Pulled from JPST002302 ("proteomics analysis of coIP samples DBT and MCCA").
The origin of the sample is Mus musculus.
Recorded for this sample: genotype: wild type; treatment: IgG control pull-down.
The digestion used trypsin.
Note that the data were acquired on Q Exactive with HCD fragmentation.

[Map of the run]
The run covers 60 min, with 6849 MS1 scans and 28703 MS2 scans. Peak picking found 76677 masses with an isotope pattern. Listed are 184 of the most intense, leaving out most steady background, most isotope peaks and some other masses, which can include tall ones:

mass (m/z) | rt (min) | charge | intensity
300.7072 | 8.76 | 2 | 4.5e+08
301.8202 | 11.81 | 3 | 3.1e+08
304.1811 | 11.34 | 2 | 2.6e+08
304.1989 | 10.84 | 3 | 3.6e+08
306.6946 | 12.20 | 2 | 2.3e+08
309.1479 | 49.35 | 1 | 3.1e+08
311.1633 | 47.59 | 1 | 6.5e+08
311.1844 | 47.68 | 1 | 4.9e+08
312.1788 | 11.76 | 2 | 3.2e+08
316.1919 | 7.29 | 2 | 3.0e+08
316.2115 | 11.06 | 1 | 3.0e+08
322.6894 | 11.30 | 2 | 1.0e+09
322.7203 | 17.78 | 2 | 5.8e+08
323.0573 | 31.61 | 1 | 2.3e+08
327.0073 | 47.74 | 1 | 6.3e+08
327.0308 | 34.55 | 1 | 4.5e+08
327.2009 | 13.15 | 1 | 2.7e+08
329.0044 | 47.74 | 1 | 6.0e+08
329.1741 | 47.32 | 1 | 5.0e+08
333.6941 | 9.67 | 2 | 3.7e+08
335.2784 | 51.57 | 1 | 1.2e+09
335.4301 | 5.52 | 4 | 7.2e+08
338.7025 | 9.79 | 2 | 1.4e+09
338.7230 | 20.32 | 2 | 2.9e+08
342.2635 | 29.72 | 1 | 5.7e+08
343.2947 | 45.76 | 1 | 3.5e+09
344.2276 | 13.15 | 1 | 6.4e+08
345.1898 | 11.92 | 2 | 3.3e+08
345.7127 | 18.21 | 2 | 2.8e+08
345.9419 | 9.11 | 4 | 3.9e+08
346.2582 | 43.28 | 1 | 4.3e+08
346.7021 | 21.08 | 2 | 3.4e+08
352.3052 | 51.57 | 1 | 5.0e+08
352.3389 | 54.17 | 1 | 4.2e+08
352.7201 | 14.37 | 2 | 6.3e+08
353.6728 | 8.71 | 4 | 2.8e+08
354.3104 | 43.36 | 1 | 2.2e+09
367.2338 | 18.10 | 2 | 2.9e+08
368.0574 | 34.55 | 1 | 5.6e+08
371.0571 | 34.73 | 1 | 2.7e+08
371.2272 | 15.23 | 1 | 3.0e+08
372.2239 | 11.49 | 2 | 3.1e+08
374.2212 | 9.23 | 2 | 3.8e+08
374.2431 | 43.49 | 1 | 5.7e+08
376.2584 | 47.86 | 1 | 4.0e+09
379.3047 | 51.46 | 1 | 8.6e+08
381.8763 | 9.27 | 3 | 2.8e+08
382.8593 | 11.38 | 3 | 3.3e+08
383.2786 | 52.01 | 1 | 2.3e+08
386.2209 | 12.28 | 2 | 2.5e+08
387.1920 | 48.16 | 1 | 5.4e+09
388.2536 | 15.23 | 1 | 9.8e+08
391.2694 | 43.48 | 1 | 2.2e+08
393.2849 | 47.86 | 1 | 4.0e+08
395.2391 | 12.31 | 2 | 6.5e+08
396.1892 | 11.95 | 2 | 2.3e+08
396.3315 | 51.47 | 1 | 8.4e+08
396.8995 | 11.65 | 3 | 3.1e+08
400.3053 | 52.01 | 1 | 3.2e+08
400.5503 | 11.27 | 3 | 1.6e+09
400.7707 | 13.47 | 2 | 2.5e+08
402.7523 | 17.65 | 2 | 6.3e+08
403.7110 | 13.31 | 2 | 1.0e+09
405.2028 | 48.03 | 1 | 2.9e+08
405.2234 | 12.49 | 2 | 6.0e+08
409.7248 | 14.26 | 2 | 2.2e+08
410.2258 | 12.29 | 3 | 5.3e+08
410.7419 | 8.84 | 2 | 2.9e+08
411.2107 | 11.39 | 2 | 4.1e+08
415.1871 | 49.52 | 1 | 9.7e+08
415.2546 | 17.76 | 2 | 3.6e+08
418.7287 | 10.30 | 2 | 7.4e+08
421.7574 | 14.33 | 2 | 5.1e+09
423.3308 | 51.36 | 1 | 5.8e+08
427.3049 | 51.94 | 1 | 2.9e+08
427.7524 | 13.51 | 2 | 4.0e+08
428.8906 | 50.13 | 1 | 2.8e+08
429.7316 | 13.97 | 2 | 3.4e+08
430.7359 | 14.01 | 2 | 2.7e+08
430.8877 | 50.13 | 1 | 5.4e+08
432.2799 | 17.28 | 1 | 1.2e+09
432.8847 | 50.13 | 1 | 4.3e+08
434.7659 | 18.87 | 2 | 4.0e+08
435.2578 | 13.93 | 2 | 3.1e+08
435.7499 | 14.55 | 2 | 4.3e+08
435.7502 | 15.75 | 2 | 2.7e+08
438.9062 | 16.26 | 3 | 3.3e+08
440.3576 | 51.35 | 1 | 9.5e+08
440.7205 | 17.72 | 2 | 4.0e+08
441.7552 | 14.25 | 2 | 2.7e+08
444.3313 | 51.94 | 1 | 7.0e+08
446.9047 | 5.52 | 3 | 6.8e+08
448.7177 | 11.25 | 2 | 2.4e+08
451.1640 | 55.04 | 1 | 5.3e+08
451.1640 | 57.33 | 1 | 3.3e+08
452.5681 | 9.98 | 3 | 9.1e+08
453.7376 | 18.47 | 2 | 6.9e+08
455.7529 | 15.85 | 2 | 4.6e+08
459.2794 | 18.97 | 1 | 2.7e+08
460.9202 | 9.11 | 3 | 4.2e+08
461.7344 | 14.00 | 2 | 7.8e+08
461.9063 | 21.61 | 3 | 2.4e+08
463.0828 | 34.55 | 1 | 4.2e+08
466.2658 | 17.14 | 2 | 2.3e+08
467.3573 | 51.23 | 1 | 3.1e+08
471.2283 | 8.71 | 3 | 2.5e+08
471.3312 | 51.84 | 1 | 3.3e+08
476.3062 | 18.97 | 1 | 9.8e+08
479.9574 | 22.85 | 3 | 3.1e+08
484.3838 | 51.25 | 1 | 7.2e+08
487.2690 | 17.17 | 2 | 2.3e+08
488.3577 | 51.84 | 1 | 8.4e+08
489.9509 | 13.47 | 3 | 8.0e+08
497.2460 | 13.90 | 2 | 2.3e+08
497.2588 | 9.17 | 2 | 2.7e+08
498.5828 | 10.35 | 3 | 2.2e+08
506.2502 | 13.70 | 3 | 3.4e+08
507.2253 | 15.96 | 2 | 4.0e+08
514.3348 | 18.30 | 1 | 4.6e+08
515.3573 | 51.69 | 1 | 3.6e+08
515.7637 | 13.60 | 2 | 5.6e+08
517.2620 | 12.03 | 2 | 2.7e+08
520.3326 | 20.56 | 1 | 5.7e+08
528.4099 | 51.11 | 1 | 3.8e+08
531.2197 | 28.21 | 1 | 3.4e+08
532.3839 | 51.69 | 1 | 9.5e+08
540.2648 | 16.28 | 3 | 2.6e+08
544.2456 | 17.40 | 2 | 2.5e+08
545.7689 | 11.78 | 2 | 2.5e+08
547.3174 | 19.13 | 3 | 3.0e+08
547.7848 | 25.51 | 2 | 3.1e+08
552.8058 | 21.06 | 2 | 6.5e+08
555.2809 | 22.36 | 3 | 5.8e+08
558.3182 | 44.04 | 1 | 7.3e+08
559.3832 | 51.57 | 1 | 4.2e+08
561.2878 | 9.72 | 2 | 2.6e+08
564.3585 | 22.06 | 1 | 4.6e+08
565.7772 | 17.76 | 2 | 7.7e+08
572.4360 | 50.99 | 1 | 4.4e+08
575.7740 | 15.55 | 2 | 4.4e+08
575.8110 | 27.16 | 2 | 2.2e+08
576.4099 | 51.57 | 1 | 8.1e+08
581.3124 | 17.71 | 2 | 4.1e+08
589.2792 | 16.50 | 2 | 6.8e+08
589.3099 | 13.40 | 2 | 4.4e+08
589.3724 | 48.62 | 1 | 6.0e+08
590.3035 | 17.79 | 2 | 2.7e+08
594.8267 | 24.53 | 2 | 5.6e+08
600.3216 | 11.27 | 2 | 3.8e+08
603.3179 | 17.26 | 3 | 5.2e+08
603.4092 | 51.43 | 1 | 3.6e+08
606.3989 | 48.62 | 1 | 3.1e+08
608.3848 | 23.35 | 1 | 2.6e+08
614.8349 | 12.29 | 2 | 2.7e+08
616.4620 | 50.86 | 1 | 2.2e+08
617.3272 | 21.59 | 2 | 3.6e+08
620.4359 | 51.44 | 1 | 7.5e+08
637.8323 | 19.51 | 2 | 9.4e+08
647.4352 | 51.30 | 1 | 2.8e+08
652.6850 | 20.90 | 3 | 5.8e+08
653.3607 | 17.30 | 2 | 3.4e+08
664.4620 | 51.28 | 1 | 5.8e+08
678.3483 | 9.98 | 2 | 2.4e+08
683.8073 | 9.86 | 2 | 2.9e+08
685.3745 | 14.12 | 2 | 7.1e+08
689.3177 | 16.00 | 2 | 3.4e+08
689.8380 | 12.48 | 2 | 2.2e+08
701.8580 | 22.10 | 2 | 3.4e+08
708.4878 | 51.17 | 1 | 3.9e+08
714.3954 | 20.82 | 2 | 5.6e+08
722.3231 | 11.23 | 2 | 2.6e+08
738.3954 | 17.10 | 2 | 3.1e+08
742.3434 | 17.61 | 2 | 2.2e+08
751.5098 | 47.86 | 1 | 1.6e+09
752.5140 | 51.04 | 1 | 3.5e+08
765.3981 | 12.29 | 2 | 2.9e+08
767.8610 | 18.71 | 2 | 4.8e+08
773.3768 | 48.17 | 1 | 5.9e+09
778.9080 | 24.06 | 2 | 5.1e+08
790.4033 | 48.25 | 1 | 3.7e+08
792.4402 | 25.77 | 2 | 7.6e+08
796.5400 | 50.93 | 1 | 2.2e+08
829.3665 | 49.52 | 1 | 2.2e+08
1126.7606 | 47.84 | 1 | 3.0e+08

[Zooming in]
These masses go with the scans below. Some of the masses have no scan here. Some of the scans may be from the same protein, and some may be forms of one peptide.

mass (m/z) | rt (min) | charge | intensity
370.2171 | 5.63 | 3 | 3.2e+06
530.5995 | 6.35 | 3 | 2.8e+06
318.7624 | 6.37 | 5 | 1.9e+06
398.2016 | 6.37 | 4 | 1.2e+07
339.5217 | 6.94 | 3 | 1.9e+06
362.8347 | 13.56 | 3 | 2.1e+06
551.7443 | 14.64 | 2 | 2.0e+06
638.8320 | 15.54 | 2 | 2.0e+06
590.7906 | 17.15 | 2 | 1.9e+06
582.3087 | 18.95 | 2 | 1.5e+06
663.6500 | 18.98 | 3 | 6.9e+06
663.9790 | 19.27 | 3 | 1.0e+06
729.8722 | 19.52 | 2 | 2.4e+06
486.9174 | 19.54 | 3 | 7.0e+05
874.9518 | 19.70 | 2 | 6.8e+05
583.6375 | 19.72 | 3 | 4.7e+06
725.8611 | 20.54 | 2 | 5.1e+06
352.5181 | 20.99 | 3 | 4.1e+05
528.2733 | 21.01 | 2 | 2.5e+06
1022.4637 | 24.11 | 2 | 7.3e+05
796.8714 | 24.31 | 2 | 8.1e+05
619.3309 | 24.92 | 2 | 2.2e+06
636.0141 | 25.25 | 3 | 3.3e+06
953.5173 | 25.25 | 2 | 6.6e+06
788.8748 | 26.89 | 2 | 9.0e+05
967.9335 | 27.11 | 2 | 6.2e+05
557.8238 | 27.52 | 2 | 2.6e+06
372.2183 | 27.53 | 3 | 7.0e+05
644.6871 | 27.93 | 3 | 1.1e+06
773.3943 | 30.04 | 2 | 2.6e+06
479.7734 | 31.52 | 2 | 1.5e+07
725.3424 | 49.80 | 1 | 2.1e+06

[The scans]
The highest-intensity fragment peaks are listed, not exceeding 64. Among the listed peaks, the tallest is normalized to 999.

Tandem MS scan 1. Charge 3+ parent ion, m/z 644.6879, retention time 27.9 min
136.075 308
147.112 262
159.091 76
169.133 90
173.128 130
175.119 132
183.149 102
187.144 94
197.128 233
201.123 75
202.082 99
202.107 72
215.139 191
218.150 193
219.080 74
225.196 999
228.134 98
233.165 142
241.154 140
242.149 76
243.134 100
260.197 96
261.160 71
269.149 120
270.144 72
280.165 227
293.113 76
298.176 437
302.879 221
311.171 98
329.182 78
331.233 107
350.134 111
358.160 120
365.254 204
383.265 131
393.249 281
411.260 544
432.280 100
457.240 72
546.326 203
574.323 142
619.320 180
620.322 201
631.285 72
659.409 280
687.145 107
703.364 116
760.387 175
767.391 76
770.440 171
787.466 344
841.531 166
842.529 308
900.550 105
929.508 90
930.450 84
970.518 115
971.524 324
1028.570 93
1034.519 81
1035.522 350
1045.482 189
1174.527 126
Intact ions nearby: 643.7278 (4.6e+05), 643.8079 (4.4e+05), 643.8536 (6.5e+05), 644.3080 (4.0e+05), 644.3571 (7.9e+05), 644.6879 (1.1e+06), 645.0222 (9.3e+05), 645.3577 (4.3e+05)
Leading candidate: [Delta:H(2)C(2)]-IGTIYEGASNIQLNTIAK
Match probability: 90%
Protein: Short/branched chain specific acyl-CoA dehydrogenase, mitochondrial (Acadsb, Q9DBL1)
Ions assigned: 136.08 [imm. Y]; 147.11 [y1]; 169.13 [a2]; 187.14 [TI-CO internal]; 197.13 [b2]; 201.12 [y2-NH3]; 202.08 [SN internal]; 215.14 [TI internal]; 218.15 [y2]; 228.13 [NI internal]; 242.15 [IQ internal]; 280.17 [b3-H2O]; 293.11 [YE internal]; 298.18 [b3]; 311.17 [LNT-H2O internal]; 329.18 [LNT internal]; 331.23 [y3]; 350.13 [YEG internal]; 383.27 [a4]; 393.25 [b4-H2O]; 411.26 [b4]; 432.28 [y4]; 457.24 [QLNT internal]; 546.33 [y5]; 574.32 [b5]; 659.41 [y6]; 703.36 [b6]; 760.39 [b7]; 770.44 [y7-NH3]; 787.47 [y7]; 900.55 [y8]

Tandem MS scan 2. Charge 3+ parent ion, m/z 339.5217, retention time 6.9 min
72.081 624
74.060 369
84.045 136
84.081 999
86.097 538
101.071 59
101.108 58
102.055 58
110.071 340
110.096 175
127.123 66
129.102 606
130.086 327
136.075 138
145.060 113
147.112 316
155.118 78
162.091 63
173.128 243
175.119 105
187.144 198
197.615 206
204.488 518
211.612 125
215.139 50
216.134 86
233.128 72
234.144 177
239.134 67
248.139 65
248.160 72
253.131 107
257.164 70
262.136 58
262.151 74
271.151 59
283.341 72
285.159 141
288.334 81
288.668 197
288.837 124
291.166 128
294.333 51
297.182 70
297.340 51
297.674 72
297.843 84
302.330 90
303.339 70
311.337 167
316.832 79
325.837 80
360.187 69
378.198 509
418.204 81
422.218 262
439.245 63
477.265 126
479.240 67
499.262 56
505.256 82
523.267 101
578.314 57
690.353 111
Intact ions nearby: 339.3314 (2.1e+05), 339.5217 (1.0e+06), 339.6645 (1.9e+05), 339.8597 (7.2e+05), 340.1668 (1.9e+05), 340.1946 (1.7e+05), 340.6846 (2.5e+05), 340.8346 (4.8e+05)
Leading candidate: [Delta:H(2)C(2)]-KFHTVSGSK
Match probability: 85%
Alternative assignments: something unlisted [15%]
Protein: Heterogeneous nuclear ribonucleoprotein A/B (Hnrnpab, Q99020)
Ions assigned: 72.08 [imm. V]; 74.06 [y1 2+]; 84.08 [imm. K-NH3]; 101.11 [imm. K]; 110.07 [imm. H]; 127.12 [a1]; 129.10 [y1-H2O]; 130.09 [y1-NH3]; 147.11 [y1]; 155.12 [b1]; 211.61 [b3-NH3 2+]; 216.13 [y2-H2O]; 234.14 [y2]; 239.13 [y5 2+]; 262.14 [b4-NH3 2+]; 285.16 [b2-NH3]; 291.17 [y3]; 360.19 [y4-H2O]; 378.20 [y4]; 422.22 [b3-NH3]; 439.25 [b3]; 477.27 [y5]; 523.27 [b4-NH3]; 578.31 [y6]

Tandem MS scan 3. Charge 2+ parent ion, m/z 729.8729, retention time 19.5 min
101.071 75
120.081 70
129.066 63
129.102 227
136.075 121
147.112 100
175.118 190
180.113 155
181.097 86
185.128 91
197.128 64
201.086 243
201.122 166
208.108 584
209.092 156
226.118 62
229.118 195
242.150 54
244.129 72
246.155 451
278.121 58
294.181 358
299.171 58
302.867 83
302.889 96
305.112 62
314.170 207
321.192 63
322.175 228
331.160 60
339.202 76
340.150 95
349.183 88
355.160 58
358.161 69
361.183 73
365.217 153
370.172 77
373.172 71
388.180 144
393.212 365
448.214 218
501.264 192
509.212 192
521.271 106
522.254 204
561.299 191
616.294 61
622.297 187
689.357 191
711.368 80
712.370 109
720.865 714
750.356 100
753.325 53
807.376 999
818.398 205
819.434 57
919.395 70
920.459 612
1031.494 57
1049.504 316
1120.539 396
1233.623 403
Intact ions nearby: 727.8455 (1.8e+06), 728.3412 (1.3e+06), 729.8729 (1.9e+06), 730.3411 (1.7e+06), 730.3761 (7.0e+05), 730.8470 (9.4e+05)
Leading candidate: QPIAEIGQIC[Carbamidomethyl]SSR
Match probability: 99%
Protein: Cysteine desulfurase (Nfs1, Q9Z1J3)
Ions assigned: 101.07 [a1]; 175.12 [y1]; 185.13 [IA internal]; 201.09 [AE internal]; 208.11 [b2-H2O]; 209.09 [b2-NH3]; 226.12 [b2]; 242.15 [QI internal]; 299.17 [IGQ internal]; 314.17 [IAE internal]; 321.19 [b3-H2O]; 322.18 [b3-NH3]; 339.20 [b3]; 349.18 [y3]; 393.21 [b4-NH3]; 509.21 [y4]; 521.27 [b5-H2O]; 522.25 [b5-NH3]; 622.30 [y5]; 720.87 [parent-H2O 2+]; 750.36 [y6]; 807.38 [y7]; 819.43 [b8-H2O]; 920.46 [y8]; 1031.49 [y9-H2O]; 1049.50 [y9]; 1120.54 [y10]; 1233.62 [y11]

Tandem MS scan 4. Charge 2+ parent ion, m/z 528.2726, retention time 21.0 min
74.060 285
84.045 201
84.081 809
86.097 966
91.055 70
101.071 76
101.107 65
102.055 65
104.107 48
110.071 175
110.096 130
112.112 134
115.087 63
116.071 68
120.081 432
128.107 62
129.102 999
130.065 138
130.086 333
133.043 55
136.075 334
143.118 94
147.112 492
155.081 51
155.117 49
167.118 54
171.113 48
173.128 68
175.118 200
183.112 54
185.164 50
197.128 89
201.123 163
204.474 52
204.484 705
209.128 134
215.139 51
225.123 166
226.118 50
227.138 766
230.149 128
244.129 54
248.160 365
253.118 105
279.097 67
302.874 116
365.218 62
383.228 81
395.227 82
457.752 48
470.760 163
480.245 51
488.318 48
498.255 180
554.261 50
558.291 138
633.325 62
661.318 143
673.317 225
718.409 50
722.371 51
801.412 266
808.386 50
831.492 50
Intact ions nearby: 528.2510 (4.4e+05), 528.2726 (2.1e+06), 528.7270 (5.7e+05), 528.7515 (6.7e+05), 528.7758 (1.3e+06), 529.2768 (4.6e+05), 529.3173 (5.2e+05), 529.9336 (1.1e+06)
Leading candidate: [Delta:H(2)C(2)]-DLKDYFTK
Match probability: 85%
Alternative assignments: something unlisted [15%]
Protein: Heterogeneous nuclear ribonucleoprotein A/B (Hnrnpab, Q99020)
Ions assigned: 74.06 [imm. T]; 84.08 [imm. K-NH3]; 86.10 [imm. L/I]; 101.11 [imm. K]; 120.08 [imm. F]; 129.10 [y1-H2O]; 130.09 [y1-NH3]; 136.08 [imm. Y]; 147.11 [y1]; 227.14 [a2]; 230.15 [y2-H2O]; 244.13 [KD internal]; 248.16 [y2]; 279.10 [DY internal]; 365.22 [b3-H2O]; 383.23 [b3]; 395.23 [y3]; 457.75 [y7 2+]; 480.25 [b4-H2O]; 498.26 [b4]; 554.26 [KDYF internal]; 558.29 [y4]; 633.33 [a5]; 661.32 [b5]; 673.32 [y5]; 801.41 [y6]; 808.39 [b6]

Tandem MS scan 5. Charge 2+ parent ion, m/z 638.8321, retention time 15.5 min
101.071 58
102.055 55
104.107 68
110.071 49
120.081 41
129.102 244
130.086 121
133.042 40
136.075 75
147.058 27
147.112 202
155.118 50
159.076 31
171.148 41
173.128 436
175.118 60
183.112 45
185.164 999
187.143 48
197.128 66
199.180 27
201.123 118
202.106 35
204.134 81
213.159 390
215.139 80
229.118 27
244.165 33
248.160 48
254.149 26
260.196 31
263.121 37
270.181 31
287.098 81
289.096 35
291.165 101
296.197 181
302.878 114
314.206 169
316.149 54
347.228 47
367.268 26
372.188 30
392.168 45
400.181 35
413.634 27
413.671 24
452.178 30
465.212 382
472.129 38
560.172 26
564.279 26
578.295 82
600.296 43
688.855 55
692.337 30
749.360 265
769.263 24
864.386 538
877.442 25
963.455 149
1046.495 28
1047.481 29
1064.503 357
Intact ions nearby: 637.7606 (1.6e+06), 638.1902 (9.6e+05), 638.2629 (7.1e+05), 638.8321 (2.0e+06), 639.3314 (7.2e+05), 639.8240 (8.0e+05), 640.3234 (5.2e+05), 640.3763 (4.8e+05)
Leading candidate: VITVDGNIC[Propionamide]SGK
Match probability: 90%
Protein: NADH dehydrogenase [ubiquinone] 1 alpha subcomplex subunit 10, mitochondrial (Ndufa10, Q99LC3)
Ions assigned: 129.10 [y1-H2O]; 130.09 [y1-NH3]; 147.11 [y1]; 173.13 [TV-CO internal]; 183.11 [TV-H2O internal]; 185.16 [a2]; 187.14 [IT-CO internal]; 197.13 [IT-H2O internal]; 201.12 [TV internal]; 204.13 [y2]; 213.16 [b2]; 215.14 [IT internal]; 287.10 [DGN internal]; 291.17 [y3]; 296.20 [b3-H2O]; 314.21 [b3]; 316.15 [TVD internal]; 400.18 [DGNI internal]; 465.21 [y4]; 578.30 [y5]; 692.34 [y6]; 749.36 [y7]; 864.39 [y8]; 963.46 [y9]; 1046.50 [y10-H2O]; 1047.48 [y10-NH3]; 1064.50 [y10]

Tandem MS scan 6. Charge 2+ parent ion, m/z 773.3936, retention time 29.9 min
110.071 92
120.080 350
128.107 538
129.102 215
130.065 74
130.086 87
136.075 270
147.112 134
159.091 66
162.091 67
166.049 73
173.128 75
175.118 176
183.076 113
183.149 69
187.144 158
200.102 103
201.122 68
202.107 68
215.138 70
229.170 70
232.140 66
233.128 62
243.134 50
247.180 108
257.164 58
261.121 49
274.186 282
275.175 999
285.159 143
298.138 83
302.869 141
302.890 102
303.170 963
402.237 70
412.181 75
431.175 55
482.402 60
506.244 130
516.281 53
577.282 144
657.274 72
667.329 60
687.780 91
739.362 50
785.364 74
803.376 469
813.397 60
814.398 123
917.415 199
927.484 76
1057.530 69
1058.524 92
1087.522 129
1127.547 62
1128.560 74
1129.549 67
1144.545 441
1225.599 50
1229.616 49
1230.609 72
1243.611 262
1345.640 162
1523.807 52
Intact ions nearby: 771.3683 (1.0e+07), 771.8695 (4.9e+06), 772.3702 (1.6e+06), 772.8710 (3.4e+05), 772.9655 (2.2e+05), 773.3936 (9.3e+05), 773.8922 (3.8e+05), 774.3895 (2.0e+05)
Leading candidate: [Acetyl]-IFVGGLNPEATEEK
Match probability: 80%
Alternative assignments: something unlisted [20%]
Protein: Heterogeneous nuclear ribonucleoprotein A/B (Hnrnpab, Q99020), if the peptide is right
Ions assigned: 120.08 [imm. F]; 128.11 [a1]; 129.10 [y1-H2O]; 130.09 [y1-NH3]; 147.11 [y1]; 275.18 [a2]; 285.16 [b2-H2O]; 298.14 [PEA internal]; 303.17 [b2]; 402.24 [b3]; 412.18 [NPEA internal]; 431.18 [EATE internal]; 506.24 [y4]; 516.28 [b5]; 577.28 [y5]; 657.27 [PEATEE internal]; 785.36 [y7-H2O]; 803.38 [y7]; 917.42 [y8]; 1087.52 [y10]; 1144.55 [y11]; 1225.60 [y12-H2O]; 1243.61 [y12]

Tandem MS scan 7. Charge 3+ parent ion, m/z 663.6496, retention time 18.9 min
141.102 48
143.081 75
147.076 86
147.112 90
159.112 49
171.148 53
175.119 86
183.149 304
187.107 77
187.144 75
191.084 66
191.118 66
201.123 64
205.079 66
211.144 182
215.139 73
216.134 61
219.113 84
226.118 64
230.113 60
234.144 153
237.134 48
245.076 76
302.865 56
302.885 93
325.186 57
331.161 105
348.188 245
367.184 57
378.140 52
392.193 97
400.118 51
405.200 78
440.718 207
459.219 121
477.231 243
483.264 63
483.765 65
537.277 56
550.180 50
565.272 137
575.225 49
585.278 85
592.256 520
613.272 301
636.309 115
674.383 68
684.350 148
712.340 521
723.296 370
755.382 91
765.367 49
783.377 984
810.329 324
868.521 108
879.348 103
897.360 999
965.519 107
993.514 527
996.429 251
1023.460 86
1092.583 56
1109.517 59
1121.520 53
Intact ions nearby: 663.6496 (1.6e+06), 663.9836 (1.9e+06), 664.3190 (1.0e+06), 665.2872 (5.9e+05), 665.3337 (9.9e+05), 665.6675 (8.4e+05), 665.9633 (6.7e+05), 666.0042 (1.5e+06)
Leading candidate: FAQEHVAPLVSSMDENSK
Match probability: 99%
Protein: Short/branched chain specific acyl-CoA dehydrogenase, mitochondrial (Acadsb, Q9DBL1)
Ions assigned: 147.11 [y1]; 159.11 [VS-CO internal]; 183.15 [PL-CO internal]; 187.11 [VS internal]; 191.12 [a2]; 211.14 [PL internal]; 216.13 [y2-H2O]; 219.11 [b2]; 230.11 [y4-H2O 2+]; 234.14 [y2]; 237.13 [HV internal]; 245.08 [DE internal]; 331.16 [y3-NH3]; 348.19 [y3]; 392.19 [b7 2+]; 440.72 [b8 2+]; 459.22 [y4-H2O]; 477.23 [y4]; 575.23 [y5-NH3]; 585.28 [a5]; 592.26 [y5]; 613.27 [b5]; 684.35 [a6]; 712.34 [b6]; 723.30 [y6]; 755.38 [a7]; 765.37 [b7-H2O]; 783.38 [b7]; 810.33 [y7]; 879.35 [y8-H2O]; 897.36 [y8]; 965.52 [a9]; 993.51 [b9]; 996.43 [y9]; 1092.58 [b10]; 1109.52 [y10]

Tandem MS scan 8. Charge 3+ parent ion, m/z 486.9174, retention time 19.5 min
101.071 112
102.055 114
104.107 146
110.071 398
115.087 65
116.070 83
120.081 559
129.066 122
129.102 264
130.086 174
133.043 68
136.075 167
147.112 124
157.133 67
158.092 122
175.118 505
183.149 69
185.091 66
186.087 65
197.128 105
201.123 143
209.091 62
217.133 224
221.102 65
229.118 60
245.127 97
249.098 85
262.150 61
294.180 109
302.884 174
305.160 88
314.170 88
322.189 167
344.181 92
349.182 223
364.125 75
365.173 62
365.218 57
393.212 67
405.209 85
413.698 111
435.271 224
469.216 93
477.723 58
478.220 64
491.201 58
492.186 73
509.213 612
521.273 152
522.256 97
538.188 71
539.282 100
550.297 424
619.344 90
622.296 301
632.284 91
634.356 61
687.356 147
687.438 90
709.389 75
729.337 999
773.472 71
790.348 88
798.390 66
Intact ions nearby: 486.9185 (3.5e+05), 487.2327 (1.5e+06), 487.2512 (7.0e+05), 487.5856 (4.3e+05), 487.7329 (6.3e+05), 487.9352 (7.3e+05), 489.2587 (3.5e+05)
The same neutral mass as scan 3, at another charge and at about the same time. The peaks in common include that scan's y1, y3, y4 and y5.
Leading candidate: QPIAEIGQIC[Carbamidomethyl]SSR
Match probability: 99%
Protein: Cysteine desulfurase (Nfs1, Q9Z1J3)
Ions assigned: 101.07 [a1]; 102.06 [imm. E]; 133.04 [imm. C(cam)]; 158.09 [y1-NH3]; 175.12 [y1]; 209.09 [b2-NH3]; 262.15 [y2]; 314.17 [IAE internal]; 349.18 [y3]; 393.21 [b4-NH3]; 491.20 [y4-H2O]; 492.19 [y4-NH3]; 509.21 [y4]; 521.27 [b5-H2O]; 522.26 [b5-NH3]; 539.28 [b5]; 622.30 [y5]; 634.36 [b6-H2O]; 709.39 [b7]; 790.35 [y7-NH3]

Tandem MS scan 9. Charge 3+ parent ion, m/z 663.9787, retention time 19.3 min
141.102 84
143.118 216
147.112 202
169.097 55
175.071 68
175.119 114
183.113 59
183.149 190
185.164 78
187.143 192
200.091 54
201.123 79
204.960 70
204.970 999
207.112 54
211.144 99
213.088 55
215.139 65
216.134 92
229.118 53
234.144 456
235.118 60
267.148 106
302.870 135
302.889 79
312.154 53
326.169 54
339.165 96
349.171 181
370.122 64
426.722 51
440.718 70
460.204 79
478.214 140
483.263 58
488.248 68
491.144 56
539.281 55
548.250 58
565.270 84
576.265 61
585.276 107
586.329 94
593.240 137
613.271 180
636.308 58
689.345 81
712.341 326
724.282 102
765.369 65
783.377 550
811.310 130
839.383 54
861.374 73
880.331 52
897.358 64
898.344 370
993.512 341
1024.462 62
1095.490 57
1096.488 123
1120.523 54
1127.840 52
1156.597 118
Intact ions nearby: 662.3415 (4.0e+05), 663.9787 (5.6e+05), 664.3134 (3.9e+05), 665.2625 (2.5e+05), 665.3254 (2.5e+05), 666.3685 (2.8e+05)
Compared with scan 7, the neutral mass is about 0.99 Da heavier. Shared peaks include that scan's b5, b6, b7, b8 2+, b9, y1 and y2. Shifted by that mass: scan 7's y3 to 349.17, y4 to 478.21, y5 to 593.24, y6 to 724.28, y7 to 811.31.
Leading candidate: FAQEHVAPLVSSMDEN[Deamidated]SK
Match probability: 99%
Protein: Short/branched chain specific acyl-CoA dehydrogenase, mitochondrial (Acadsb, Q9DBL1)
Ions assigned: 141.10 [AP-CO internal]; 147.11 [y1]; 169.10 [AP internal]; 175.07 [SS internal]; 183.15 [PL-CO internal]; 211.14 [PL internal]; 216.13 [y2-H2O]; 234.14 [y2]; 349.17 [y3]; 440.72 [b8 2+]; 460.20 [y4-H2O]; 478.21 [y4]; 491.14 [MDEN[Deamidated] internal]; 585.28 [a5]; 593.24 [y5]; 613.27 [b5]; 712.34 [b6]; 724.28 [y6]; 765.37 [b7-H2O]; 783.38 [b7]; 811.31 [y7]; 880.33 [y8-H2O]; 898.34 [y8]; 993.51 [b9]

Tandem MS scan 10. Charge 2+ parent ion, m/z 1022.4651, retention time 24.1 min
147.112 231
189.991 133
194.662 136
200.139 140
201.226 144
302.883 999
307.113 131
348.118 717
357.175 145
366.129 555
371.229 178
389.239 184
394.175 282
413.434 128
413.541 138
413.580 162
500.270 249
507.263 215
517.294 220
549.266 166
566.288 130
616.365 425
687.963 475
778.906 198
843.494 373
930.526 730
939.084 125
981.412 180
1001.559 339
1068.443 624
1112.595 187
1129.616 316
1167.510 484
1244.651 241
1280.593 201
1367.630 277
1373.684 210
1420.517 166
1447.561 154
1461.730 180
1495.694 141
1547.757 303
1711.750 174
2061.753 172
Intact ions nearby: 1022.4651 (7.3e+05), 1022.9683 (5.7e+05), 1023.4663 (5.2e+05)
Leading candidate: DSYMSSEDQASGGIVQELK
Match probability: 99%
Protein: Complement C1q and tumor necrosis factor-related protein 9 (C1qtnf9, Q4ZJN1)
Ions assigned: 147.11 [y1]; 348.12 [b3-H2O]; 357.18 [VQE internal]; 366.13 [b3]; 371.23 [y3-H2O]; 389.24 [y3]; 500.27 [y4-NH3]; 517.29 [y4]; 616.37 [y5]; 843.49 [y8]; 930.53 [y9]; 1001.56 [y10]; 1112.60 [y11-NH3]; 1129.62 [y11]; 1244.65 [y12]; 1373.68 [y13]; 1547.76 [y15]

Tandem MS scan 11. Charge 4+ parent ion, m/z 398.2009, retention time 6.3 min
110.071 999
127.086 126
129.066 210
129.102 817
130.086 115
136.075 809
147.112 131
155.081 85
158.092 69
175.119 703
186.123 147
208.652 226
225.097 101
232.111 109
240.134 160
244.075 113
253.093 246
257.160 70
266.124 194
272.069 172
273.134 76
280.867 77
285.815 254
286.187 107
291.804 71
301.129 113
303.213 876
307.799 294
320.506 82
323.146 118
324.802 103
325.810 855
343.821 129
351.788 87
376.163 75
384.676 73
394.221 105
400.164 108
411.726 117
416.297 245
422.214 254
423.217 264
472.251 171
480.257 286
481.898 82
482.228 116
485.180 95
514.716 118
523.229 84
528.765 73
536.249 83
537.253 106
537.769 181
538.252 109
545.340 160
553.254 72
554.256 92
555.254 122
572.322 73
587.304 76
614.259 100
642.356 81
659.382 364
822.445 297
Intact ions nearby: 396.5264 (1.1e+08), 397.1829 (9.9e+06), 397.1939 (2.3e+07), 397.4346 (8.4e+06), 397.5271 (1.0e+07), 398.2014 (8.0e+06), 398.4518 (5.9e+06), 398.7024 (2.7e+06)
Leading candidate: KQC[Carbamidomethyl]VDHYNEIKR
Match probability: 99%
Protein: NADH dehydrogenase [ubiquinone] 1 alpha subcomplex subunit 10, mitochondrial (Ndufa10, Q99LC3)
Ions assigned: 110.07 [imm. H]; 136.08 [imm. Y]; 158.09 [y1-NH3]; 175.12 [y1]; 208.65 [y3 2+]; 225.10 [DH-CO internal]; 240.13 [b2-NH3]; 253.09 [DH internal]; 257.16 [b2]; 273.13 [HY-CO internal]; 286.19 [y2-NH3]; 301.13 [HY internal]; 303.21 [y2]; 320.51 [y7 3+]; 376.16 [b6-NH3 2+]; 384.68 [b6 2+]; 400.16 [b3-NH3]; 411.73 [y6 2+]; 416.30 [y3]; 480.26 [y7 2+]; 514.72 [b8-NH3 2+]; 523.23 [b8 2+]; 528.77 [y8-H2O 2+]; 537.77 [y8 2+]; 545.34 [y4]; 587.30 [y9 2+]; 614.26 [b5-NH3]; 642.36 [y5-NH3]; 659.38 [y5]; 822.45 [y6]

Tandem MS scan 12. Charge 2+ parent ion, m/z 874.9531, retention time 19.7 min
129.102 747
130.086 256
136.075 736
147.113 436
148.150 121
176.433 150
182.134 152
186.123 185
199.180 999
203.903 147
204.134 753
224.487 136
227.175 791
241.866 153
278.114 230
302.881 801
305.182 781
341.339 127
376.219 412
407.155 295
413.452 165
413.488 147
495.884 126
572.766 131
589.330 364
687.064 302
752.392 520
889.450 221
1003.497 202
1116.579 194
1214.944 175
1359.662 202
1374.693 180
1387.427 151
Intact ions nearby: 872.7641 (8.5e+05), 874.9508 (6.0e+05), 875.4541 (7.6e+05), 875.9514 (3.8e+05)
Leading candidate: ILYNELNHYNVATGK
Match probability: 99%
Protein: Complement C1q and tumor necrosis factor-related protein 9 (C1qtnf9, Q4ZJN1)
Ions assigned: 129.10 [y1-H2O]; 130.09 [y1-NH3]; 136.08 [imm. Y]; 147.11 [y1]; 186.12 [y2-H2O]; 199.18 [a2]; 204.13 [y2]; 227.18 [b2]; 278.11 [YN internal]; 305.18 [y3]; 376.22 [y4]; 407.16 [YNE internal]; 589.33 [y6]; 752.39 [y7]; 889.45 [y8]; 1003.50 [y9]; 1116.58 [y10]; 1359.66 [y12]

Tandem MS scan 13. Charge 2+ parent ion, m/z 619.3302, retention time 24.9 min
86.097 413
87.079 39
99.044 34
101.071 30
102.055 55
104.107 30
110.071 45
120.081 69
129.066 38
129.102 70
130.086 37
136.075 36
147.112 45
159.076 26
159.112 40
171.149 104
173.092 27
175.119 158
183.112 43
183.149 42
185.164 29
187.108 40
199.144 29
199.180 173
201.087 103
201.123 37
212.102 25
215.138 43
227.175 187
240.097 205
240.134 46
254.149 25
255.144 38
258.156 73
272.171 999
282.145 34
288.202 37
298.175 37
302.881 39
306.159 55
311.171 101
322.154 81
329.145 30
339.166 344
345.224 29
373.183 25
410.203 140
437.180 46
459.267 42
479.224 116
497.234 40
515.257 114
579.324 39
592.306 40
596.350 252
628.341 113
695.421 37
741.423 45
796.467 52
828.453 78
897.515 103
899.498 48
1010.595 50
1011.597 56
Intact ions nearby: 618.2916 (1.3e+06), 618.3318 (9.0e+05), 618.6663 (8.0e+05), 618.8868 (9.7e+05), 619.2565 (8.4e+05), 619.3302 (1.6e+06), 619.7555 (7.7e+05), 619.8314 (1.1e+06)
Leading candidate: [Gln->pyro-Glu]-QQVASLIGADPR
Match probability: 99%
Protein: Cysteine desulfurase (Nfs1, Q9Z1J3)
Ions assigned: 86.10 [imm. L/I]; 101.07 [imm. Q]; 129.07 [GA internal]; 159.08 [AS internal]; 175.12 [y1]; 183.11 [SL-H2O internal]; 199.18 [LI-CO internal]; 201.12 [SL internal]; 212.10 [a2]; 227.18 [LI internal]; 240.10 [b2]; 255.14 [y2-NH3]; 272.17 [y2]; 306.16 [y6-NH3 2+]; 311.17 [a3]; 339.17 [b3]; 410.20 [b4]; 479.22 [b5-H2O]; 497.23 [b5]; 515.26 [y5]; 592.31 [b6-H2O]; 628.34 [y6]; 741.42 [y7]; 828.45 [y8]; 899.50 [y9]

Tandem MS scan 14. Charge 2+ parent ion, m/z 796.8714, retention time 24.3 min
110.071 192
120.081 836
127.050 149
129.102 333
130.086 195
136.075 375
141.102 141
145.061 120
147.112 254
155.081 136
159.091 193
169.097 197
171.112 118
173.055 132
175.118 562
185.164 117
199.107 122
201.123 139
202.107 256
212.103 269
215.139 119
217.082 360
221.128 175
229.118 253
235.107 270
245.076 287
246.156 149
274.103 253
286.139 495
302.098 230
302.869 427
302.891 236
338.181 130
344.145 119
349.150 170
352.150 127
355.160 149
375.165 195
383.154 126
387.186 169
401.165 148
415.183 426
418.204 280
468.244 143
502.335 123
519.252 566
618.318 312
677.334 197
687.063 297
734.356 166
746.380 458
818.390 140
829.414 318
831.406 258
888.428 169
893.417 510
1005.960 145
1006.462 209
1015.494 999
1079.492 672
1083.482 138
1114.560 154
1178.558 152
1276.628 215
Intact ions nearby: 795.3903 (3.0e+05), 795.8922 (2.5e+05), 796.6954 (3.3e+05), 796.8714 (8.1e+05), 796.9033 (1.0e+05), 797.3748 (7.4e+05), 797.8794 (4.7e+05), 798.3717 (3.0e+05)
Leading candidate: LGDEVWM[Oxidation]QVTGGER
Match probability: 99%
Protein: Complement C1q and tumor necrosis factor-related protein 9 (C1qtnf9, Q4ZJN1)
Ions assigned: 159.09 [imm. W]; 171.11 [b2]; 175.12 [y1]; 286.14 [b3]; 302.10 [GDE internal]; 344.15 [DEV internal]; 387.19 [a4]; 401.17 [GDEV internal]; 415.18 [b4]; 418.20 [y4]; 519.25 [y5]; 618.32 [y6]; 746.38 [y7]; 829.41 [y8-CH4SO]; 893.42 [y8]; 1015.49 [y9-CH4SO]; 1079.49 [y9]; 1114.56 [y10-CH4SO]; 1178.56 [y10]

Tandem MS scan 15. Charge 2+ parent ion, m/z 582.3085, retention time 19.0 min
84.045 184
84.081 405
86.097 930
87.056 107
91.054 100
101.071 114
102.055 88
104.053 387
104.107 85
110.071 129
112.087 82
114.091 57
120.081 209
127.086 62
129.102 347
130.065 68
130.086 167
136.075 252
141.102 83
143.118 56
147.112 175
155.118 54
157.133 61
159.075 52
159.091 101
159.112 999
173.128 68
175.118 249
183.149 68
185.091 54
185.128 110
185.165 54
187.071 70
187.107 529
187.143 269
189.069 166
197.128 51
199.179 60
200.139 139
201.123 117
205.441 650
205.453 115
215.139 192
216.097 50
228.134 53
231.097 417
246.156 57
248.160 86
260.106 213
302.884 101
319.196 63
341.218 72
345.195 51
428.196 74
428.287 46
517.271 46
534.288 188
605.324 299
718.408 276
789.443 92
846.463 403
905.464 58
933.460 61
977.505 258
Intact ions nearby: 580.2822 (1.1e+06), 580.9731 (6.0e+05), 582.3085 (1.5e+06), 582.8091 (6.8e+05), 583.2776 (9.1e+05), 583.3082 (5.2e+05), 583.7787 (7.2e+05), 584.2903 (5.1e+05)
Leading candidate: SVMGALASQATK
Match probability: 99%
Protein: 26S proteasome non-ATPase regulatory subunit 4 (Psmd4, O35226)
Ions assigned: 84.05 [imm. Q-NH3]; 84.08 [imm. K-NH3]; 86.10 [imm. L/I]; 101.07 [imm. Q]; 104.05 [imm. M]; 129.10 [y1-H2O]; 130.09 [y1-NH3]; 147.11 [y1]; 157.13 [AL-CO internal]; 159.08 [AS internal]; 159.11 [a2]; 185.13 [AL internal]; 187.11 [b2]; 189.07 [MG internal]; 216.10 [SQ internal]; 248.16 [y2]; 260.11 [MGA internal]; 319.20 [y3]; 428.20 [b5-H2O]; 534.29 [y5]; 605.32 [y6]; 718.41 [y7]; 789.44 [y8]; 846.46 [y9]; 977.51 [y10]

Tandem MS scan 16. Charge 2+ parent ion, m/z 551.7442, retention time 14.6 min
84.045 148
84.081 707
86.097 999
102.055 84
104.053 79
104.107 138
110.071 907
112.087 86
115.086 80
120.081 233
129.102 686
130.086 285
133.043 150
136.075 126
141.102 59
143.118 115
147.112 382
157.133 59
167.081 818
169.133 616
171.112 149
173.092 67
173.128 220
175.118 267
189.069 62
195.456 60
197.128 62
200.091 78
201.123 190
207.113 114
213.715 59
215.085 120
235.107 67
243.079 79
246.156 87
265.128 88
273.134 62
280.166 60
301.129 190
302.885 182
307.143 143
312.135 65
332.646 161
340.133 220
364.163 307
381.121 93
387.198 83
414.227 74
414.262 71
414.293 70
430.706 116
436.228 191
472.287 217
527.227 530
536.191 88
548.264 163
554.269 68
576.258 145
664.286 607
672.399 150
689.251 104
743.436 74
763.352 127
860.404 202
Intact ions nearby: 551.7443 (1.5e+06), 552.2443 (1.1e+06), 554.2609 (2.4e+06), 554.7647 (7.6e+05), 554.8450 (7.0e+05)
Leading candidate: [Gln->pyro-Glu]-QMPVHYGC[Carbamidomethyl]K
Match probability: 99%
Protein: 2-oxoisovalerate dehydrogenase subunit alpha, mitochondrial (Bckdha, P50136)
Ions assigned: 84.05 [a1]; 84.08 [imm. K-NH3]; 104.05 [imm. M]; 110.07 [imm. H]; 129.10 [y1-H2O]; 130.09 [y1-NH3]; 133.04 [imm. C(cam)]; 136.08 [imm. Y]; 147.11 [y1]; 215.09 [a2]; 243.08 [b2]; 307.14 [y2]; 312.14 [a3]; 332.65 [y5 2+]; 340.13 [b3]; 364.16 [y3]; 381.12 [YGC[Carbamidomethyl] internal]; 430.71 [y7 2+]; 527.23 [y4]; 548.26 [a5]; 554.27 [PVHYG internal]; 576.26 [b5]; 664.29 [y5]; 763.35 [y6]; 860.40 [y7]

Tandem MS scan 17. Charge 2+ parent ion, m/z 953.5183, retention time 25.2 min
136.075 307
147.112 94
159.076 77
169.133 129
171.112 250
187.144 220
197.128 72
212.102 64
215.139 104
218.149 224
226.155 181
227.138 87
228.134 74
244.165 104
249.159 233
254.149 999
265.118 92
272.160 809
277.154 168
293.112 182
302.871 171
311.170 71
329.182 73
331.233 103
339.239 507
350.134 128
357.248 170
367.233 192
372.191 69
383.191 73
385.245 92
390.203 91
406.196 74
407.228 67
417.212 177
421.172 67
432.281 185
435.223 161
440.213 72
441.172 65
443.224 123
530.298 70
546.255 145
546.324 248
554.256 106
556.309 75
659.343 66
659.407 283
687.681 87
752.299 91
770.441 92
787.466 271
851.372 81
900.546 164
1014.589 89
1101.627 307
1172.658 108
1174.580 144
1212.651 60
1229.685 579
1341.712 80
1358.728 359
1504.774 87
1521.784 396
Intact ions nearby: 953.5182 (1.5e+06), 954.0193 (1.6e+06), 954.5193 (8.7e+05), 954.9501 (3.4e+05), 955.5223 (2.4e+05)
Relative to scan 1, this peptide measures about 26.02 Da lighter. Recurring here: scan 1's y1, y2, y3, y4, y5, y6, y7 and y8. Moved by the same mass: that scan's b2 to 171.11, b3 to 272.16, b4 to 385.25.
Leading candidate: IGTIYEGASNIQLNTIAK
Match probability: 99%
Protein: Short/branched chain specific acyl-CoA dehydrogenase, mitochondrial (Acadsb, Q9DBL1)
Ions assigned: 136.08 [imm. Y]; 147.11 [y1]; 159.08 [GT internal]; 171.11 [b2]; 187.14 [TI-CO internal]; 197.13 [TI-H2O internal]; 215.14 [TI internal]; 218.15 [y2]; 228.13 [NI internal]; 244.17 [a3]; 249.16 [IY-CO internal]; 254.15 [b3-H2O]; 265.12 [YE-CO internal]; 272.16 [b3]; 277.15 [IY internal]; 293.11 [YE internal]; 311.17 [LNT-H2O internal]; 329.18 [LNT internal]; 331.23 [y3]; 350.13 [YEG internal]; 357.25 [a4]; 367.23 [b4-H2O]; 385.25 [b4]; 406.20 [IYE internal]; 421.17 [YEGA internal]; 432.28 [y4]; 435.22 [GTIY internal]; 443.22 [SNIQ internal]; 530.30 [b5-H2O]; 546.32 [y5]; 659.34 [b6-H2O]; 659.41 [y6]; 770.44 [y7-NH3]; 787.47 [y7]; 900.55 [y8]; 1014.59 [y9]; 1101.63 [y10]; 1172.66 [y11]; 1212.65 [y12-NH3]; 1229.69 [y12]; 1358.73 [y13]; 1504.77 [y14-NH3]; 1521.78 [y14]

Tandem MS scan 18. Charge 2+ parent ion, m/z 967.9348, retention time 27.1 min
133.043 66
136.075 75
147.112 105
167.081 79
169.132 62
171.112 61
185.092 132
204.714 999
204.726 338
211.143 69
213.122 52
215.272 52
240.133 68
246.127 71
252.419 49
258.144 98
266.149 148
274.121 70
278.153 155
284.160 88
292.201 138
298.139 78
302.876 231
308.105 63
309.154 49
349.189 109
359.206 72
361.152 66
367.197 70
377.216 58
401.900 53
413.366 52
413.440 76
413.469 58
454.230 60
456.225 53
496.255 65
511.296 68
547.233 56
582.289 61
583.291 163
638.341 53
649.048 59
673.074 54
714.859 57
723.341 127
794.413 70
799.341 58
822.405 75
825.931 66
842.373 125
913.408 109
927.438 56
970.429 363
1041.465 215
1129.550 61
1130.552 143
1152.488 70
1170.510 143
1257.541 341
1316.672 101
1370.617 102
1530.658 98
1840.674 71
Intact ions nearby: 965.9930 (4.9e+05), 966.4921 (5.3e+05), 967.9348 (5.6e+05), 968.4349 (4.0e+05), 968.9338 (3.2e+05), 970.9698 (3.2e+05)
Leading candidate: LGSFC[Carbamidomethyl]LSEAGAGSDSFAMK
Match probability: 99%
Protein: Short/branched chain specific acyl-CoA dehydrogenase, mitochondrial (Acadsb, Q9DBL1)
Ions assigned: 133.04 [imm. C(cam)]; 147.11 [y1]; 171.11 [b2]; 240.13 [b3-H2O]; 258.14 [b3]; 278.15 [y2]; 349.19 [y3]; 361.15 [C[Carbamidomethyl]LS internal]; 496.26 [y4]; 547.23 [b5-H2O]; 583.29 [y5]; 842.37 [y8]; 913.41 [y9]; 970.43 [y10]; 1041.47 [y11]; 1152.49 [y12-H2O]; 1170.51 [y12]; 1257.54 [y13]; 1370.62 [y14]; 1530.66 [y15]

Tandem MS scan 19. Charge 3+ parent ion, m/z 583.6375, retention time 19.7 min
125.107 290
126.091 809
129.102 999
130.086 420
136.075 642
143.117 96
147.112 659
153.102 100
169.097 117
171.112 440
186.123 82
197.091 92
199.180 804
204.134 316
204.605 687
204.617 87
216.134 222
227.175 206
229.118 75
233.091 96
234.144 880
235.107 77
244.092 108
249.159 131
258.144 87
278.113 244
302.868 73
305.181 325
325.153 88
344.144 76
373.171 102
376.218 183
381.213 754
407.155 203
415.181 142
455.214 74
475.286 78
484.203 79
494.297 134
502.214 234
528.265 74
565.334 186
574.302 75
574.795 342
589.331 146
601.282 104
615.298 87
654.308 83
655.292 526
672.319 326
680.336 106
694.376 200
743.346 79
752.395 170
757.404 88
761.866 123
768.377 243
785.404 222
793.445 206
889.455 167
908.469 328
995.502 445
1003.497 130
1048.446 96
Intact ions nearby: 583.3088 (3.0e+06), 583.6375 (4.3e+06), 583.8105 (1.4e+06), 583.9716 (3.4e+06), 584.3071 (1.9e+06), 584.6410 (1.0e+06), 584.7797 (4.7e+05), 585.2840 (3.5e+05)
The same neutral mass as scan 12, at another charge and at about the same time. Recurring here: that scan's y1, y2, y3, y4, y6, y7, y8 and y9.
Leading candidate: ILYNELNHYNVATGK
Match probability: 99%
Protein: Complement C1q and tumor necrosis factor-related protein 9 (C1qtnf9, Q4ZJN1)
Ions assigned: 129.10 [y1-H2O]; 130.09 [y1-NH3]; 136.08 [imm. Y]; 147.11 [y1]; 186.12 [y2-H2O]; 199.18 [a2]; 204.13 [y2]; 227.18 [b2]; 305.18 [y3]; 376.22 [y4]; 407.16 [YNE internal]; 475.29 [y5]; 589.33 [y6]; 680.34 [y12 2+]; 752.40 [y7]; 761.87 [y13 2+]; 889.46 [y8]; 1003.50 [y9]

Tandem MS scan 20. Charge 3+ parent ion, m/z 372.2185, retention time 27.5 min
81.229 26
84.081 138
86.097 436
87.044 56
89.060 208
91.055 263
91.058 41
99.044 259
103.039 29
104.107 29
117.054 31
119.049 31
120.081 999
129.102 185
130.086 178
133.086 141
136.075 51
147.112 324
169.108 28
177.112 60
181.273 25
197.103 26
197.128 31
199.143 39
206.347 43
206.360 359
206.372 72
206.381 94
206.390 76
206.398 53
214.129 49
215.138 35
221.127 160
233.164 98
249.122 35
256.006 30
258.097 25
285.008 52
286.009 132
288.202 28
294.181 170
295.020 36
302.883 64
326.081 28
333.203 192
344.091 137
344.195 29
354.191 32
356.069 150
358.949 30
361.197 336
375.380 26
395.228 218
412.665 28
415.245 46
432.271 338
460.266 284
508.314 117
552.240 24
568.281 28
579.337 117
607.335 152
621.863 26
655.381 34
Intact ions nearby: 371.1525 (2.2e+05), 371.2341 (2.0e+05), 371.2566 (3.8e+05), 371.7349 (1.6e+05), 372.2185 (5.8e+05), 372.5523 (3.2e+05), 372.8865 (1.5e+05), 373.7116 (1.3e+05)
Leading candidate: RGFVFITFK
Match probability: 99%
Protein: Heterogeneous nuclear ribonucleoprotein A/B (Hnrnpab, Q99020)
Ions assigned: 84.08 [imm. K-NH3]; 86.10 [imm. L/I]; 120.08 [imm. F]; 129.10 [y1-H2O]; 130.09 [y1-NH3]; 147.11 [y1]; 197.10 [b2-NH3]; 197.13 [IT-H2O internal]; 214.13 [b2]; 215.14 [IT internal]; 221.13 [TF-CO internal]; 249.12 [TF internal]; 294.18 [y2]; 333.20 [a3]; 361.20 [b3]; 395.23 [y3]; 432.27 [a4]; 460.27 [b4]; 508.31 [y4]; 579.34 [a5]; 607.34 [b5]; 655.38 [y5]

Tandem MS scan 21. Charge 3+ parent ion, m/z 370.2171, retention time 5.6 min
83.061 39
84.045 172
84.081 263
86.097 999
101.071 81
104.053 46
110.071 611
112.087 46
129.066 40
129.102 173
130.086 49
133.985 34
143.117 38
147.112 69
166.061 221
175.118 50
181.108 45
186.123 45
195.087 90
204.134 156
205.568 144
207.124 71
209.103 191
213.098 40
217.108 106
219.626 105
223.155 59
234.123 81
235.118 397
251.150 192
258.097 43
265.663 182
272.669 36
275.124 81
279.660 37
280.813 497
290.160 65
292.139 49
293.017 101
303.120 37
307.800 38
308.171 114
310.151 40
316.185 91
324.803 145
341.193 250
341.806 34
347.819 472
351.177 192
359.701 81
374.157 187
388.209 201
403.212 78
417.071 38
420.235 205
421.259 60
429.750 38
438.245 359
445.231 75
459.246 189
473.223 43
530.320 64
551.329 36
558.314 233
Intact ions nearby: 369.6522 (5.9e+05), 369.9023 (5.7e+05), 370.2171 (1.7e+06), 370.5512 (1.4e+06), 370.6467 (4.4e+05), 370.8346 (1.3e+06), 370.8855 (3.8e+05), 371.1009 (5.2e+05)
Leading candidate: QMKAVFRTK
Match probability: 25%
Alternative assignments: something unlisted [75%]
Protein: Mitochondrial amidoxime-reducing component 1 (Mtarc1, Q9CW42), if the peptide is right
Ions assigned: 84.05 [imm. Q-NH3]; 84.08 [imm. K-NH3]; 101.07 [a1]; 104.05 [imm. M]; 112.09 [imm. R-NH3]; 130.09 [y1-NH3]; 147.11 [y1]; 279.66 [b5 2+]; 388.21 [b3]; 459.25 [b4]; 530.32 [a5]; 551.33 [y4]; 558.31 [b5]

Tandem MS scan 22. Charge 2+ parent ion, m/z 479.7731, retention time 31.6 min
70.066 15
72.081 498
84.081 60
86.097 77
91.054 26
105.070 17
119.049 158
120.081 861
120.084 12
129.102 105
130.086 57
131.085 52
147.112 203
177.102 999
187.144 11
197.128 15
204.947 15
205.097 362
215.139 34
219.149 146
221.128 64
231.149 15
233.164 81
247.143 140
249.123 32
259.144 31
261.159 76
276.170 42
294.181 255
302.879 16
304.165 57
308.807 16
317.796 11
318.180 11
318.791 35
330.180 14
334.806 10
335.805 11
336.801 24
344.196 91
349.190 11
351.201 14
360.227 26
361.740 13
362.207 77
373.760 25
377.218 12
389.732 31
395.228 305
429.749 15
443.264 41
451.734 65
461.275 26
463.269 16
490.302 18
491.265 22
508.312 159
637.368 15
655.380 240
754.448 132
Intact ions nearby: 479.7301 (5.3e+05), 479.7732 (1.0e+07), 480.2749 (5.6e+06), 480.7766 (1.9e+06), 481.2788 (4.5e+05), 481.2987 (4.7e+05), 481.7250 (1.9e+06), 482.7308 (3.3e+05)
Compared with scan 20, this peptide measures about 156.10 Da lighter. Shared peaks include that scan's y1, y2, y3, y4 and y5. Moved by the same mass: that scan's b3 to 205.10 (b2 here), b4 to 304.17 (b3 here).
Leading candidate: GFVFITFK
Match probability: 99%
Protein: Heterogeneous nuclear ribonucleoprotein A/B (Hnrnpab, Q99020)
Ions assigned: 72.08 [imm. V]; 84.08 [imm. K-NH3]; 86.10 [imm. L/I]; 120.08 [imm. F]; 129.10 [y1-H2O]; 130.09 [y1-NH3]; 147.11 [y1]; 177.10 [a2]; 187.14 [IT-CO internal]; 197.13 [IT-H2O internal]; 205.10 [b2]; 215.14 [IT internal]; 219.15 [FV-CO internal]; 221.13 [TF-CO internal]; 233.16 [FI-CO internal]; 247.14 [FV internal]; 249.12 [TF internal]; 261.16 [FI internal]; 276.17 [a3]; 294.18 [y2]; 304.17 [b3]; 344.20 [FIT-H2O internal]; 360.23 [VFI internal]; 362.21 [FIT internal]; 377.22 [y3-H2O]; 395.23 [y3]; 461.28 [VFIT internal]; 490.30 [y4-H2O]; 508.31 [y4]; 637.37 [y5-H2O]; 655.38 [y5]; 754.45 [y6]

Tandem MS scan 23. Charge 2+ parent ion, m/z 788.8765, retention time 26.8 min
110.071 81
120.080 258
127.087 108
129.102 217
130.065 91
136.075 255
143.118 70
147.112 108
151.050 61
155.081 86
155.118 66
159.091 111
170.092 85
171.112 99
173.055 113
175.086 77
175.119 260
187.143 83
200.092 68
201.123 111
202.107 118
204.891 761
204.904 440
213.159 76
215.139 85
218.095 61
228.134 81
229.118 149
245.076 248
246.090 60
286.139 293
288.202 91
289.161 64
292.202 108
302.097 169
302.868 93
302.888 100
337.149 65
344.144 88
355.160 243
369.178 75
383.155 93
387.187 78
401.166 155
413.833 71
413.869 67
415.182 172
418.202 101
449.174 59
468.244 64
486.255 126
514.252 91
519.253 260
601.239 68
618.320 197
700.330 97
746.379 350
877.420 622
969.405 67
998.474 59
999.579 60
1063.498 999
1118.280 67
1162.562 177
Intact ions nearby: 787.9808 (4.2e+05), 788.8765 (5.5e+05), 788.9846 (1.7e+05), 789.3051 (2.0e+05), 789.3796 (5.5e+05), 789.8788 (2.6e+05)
Against scan 14, this peptide measures about 15.99 Da lighter. The peaks in common include that scan's b2, b3, b4, y1, y4, y5, y6 and y7. Moved by the same mass: that scan's y8 to 877.42, y9 to 1063.50, y10 to 1162.56.
Leading candidate: LGDEVWMQVTGGER
Match probability: 99%
Protein: Complement C1q and tumor necrosis factor-related protein 9 (C1qtnf9, Q4ZJN1)
Ions assigned: 143.12 [a2]; 159.09 [imm. W]; 171.11 [b2]; 175.12 [y1]; 286.14 [b3]; 302.10 [GDE internal]; 344.14 [DEV internal]; 387.19 [a4]; 401.17 [GDEV internal]; 415.18 [b4]; 418.20 [y4]; 486.26 [a5]; 514.25 [b5]; 519.25 [y5]; 618.32 [y6]; 700.33 [b6]; 746.38 [y7]; 877.42 [y8]; 1063.50 [y9]; 1162.56 [y10]

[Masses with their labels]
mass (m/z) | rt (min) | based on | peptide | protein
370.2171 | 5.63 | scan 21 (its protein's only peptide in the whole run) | QMKAVFRTK (only a guess) | Mtarc1, if the peptide is right (rests on one peptide)
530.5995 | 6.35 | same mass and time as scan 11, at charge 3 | KQC[Carbamidomethyl]VDHYNEIKR | Ndufa10
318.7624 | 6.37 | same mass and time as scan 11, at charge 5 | KQC[Carbamidomethyl]VDHYNEIKR | Ndufa10
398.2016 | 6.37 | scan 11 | KQC[Carbamidomethyl]VDHYNEIKR | Ndufa10
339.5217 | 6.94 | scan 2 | [Delta:H(2)C(2)]-KFHTVSGSK | Hnrnpab
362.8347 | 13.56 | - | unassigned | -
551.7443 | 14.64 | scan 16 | [Gln->pyro-Glu]-QMPVHYGC[Carbamidomethyl]K | Bckdha
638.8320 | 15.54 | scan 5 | VITVDGNIC[Propionamide]SGK | Ndufa10
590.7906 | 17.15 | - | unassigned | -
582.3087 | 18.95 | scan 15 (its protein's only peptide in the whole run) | SVMGALASQATK | Psmd4 (rests on one peptide)
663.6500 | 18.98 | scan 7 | FAQEHVAPLVSSMDENSK | Acadsb
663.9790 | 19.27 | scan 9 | FAQEHVAPLVSSMDEN[Deamidated]SK | Acadsb
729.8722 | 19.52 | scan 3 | QPIAEIGQIC[Carbamidomethyl]SSR | Nfs1
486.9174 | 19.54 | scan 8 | QPIAEIGQIC[Carbamidomethyl]SSR | Nfs1
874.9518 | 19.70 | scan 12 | ILYNELNHYNVATGK | C1qtnf9
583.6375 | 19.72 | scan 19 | ILYNELNHYNVATGK | C1qtnf9
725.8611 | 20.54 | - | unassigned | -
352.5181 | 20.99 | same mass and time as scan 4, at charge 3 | [Delta:H(2)C(2)]-DLKDYFTK | Hnrnpab
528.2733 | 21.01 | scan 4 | [Delta:H(2)C(2)]-DLKDYFTK | Hnrnpab
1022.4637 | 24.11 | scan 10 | DSYMSSEDQASGGIVQELK | C1qtnf9
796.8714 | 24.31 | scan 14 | LGDEVWM[Oxidation]QVTGGER | C1qtnf9
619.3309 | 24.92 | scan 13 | [Gln->pyro-Glu]-QQVASLIGADPR | Nfs1
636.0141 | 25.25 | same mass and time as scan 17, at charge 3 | IGTIYEGASNIQLNTIAK | Acadsb
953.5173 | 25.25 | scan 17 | IGTIYEGASNIQLNTIAK | Acadsb
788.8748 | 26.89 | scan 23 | LGDEVWMQVTGGER | C1qtnf9
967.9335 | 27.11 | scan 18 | LGSFC[Carbamidomethyl]LSEAGAGSDSFAMK | Acadsb
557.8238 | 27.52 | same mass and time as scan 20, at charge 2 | RGFVFITFK | Hnrnpab
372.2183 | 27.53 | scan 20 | RGFVFITFK | Hnrnpab
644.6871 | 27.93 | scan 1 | [Delta:H(2)C(2)]-IGTIYEGASNIQLNTIAK | Acadsb
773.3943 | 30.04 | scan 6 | [Acetyl]-IFVGGLNPEATEEK (uncertain) | Hnrnpab, if the peptide is right
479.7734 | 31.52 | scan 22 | GFVFITFK | Hnrnpab
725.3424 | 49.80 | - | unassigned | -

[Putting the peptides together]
- Scans 1, 7, 9, 17 and 18: 3 peptides of Short/branched chain specific acyl-CoA dehydrogenase, mitochondrial (Acadsb, Q9DBL1). These scans cover residues 71-88, 171-189 and 409-426 of its 432 residues.
- Scans 2, 4, 20 and 22: 4 peptides of Heterogeneous nuclear ribonucleoprotein A/B (Hnrnpab, Q99020). These scans cover residues 90-97, 200-208 and 220-228 of its 285 residues. Scan 6 may belong here too.
- Scans 3, 8 and 13: 2 peptides of Cysteine desulfurase (Nfs1, Q9Z1J3). These scans cover residues 110-121 and 215-227 of its 459 residues.
- Scans 5 and 11: 2 peptides of NADH dehydrogenase [ubiquinone] 1 alpha subcomplex subunit 10, mitochondrial (Ndufa10, Q99LC3). These scans cover residues 59-70 and 181-192 of its 355 residues.
- Scans 10, 12, 14, 19 and 23: 3 peptides of Complement C1q and tumor necrosis factor-related protein 9 (C1qtnf9, Q4ZJN1). These scans cover residues 226-240 and 278-310 of its 333 residues.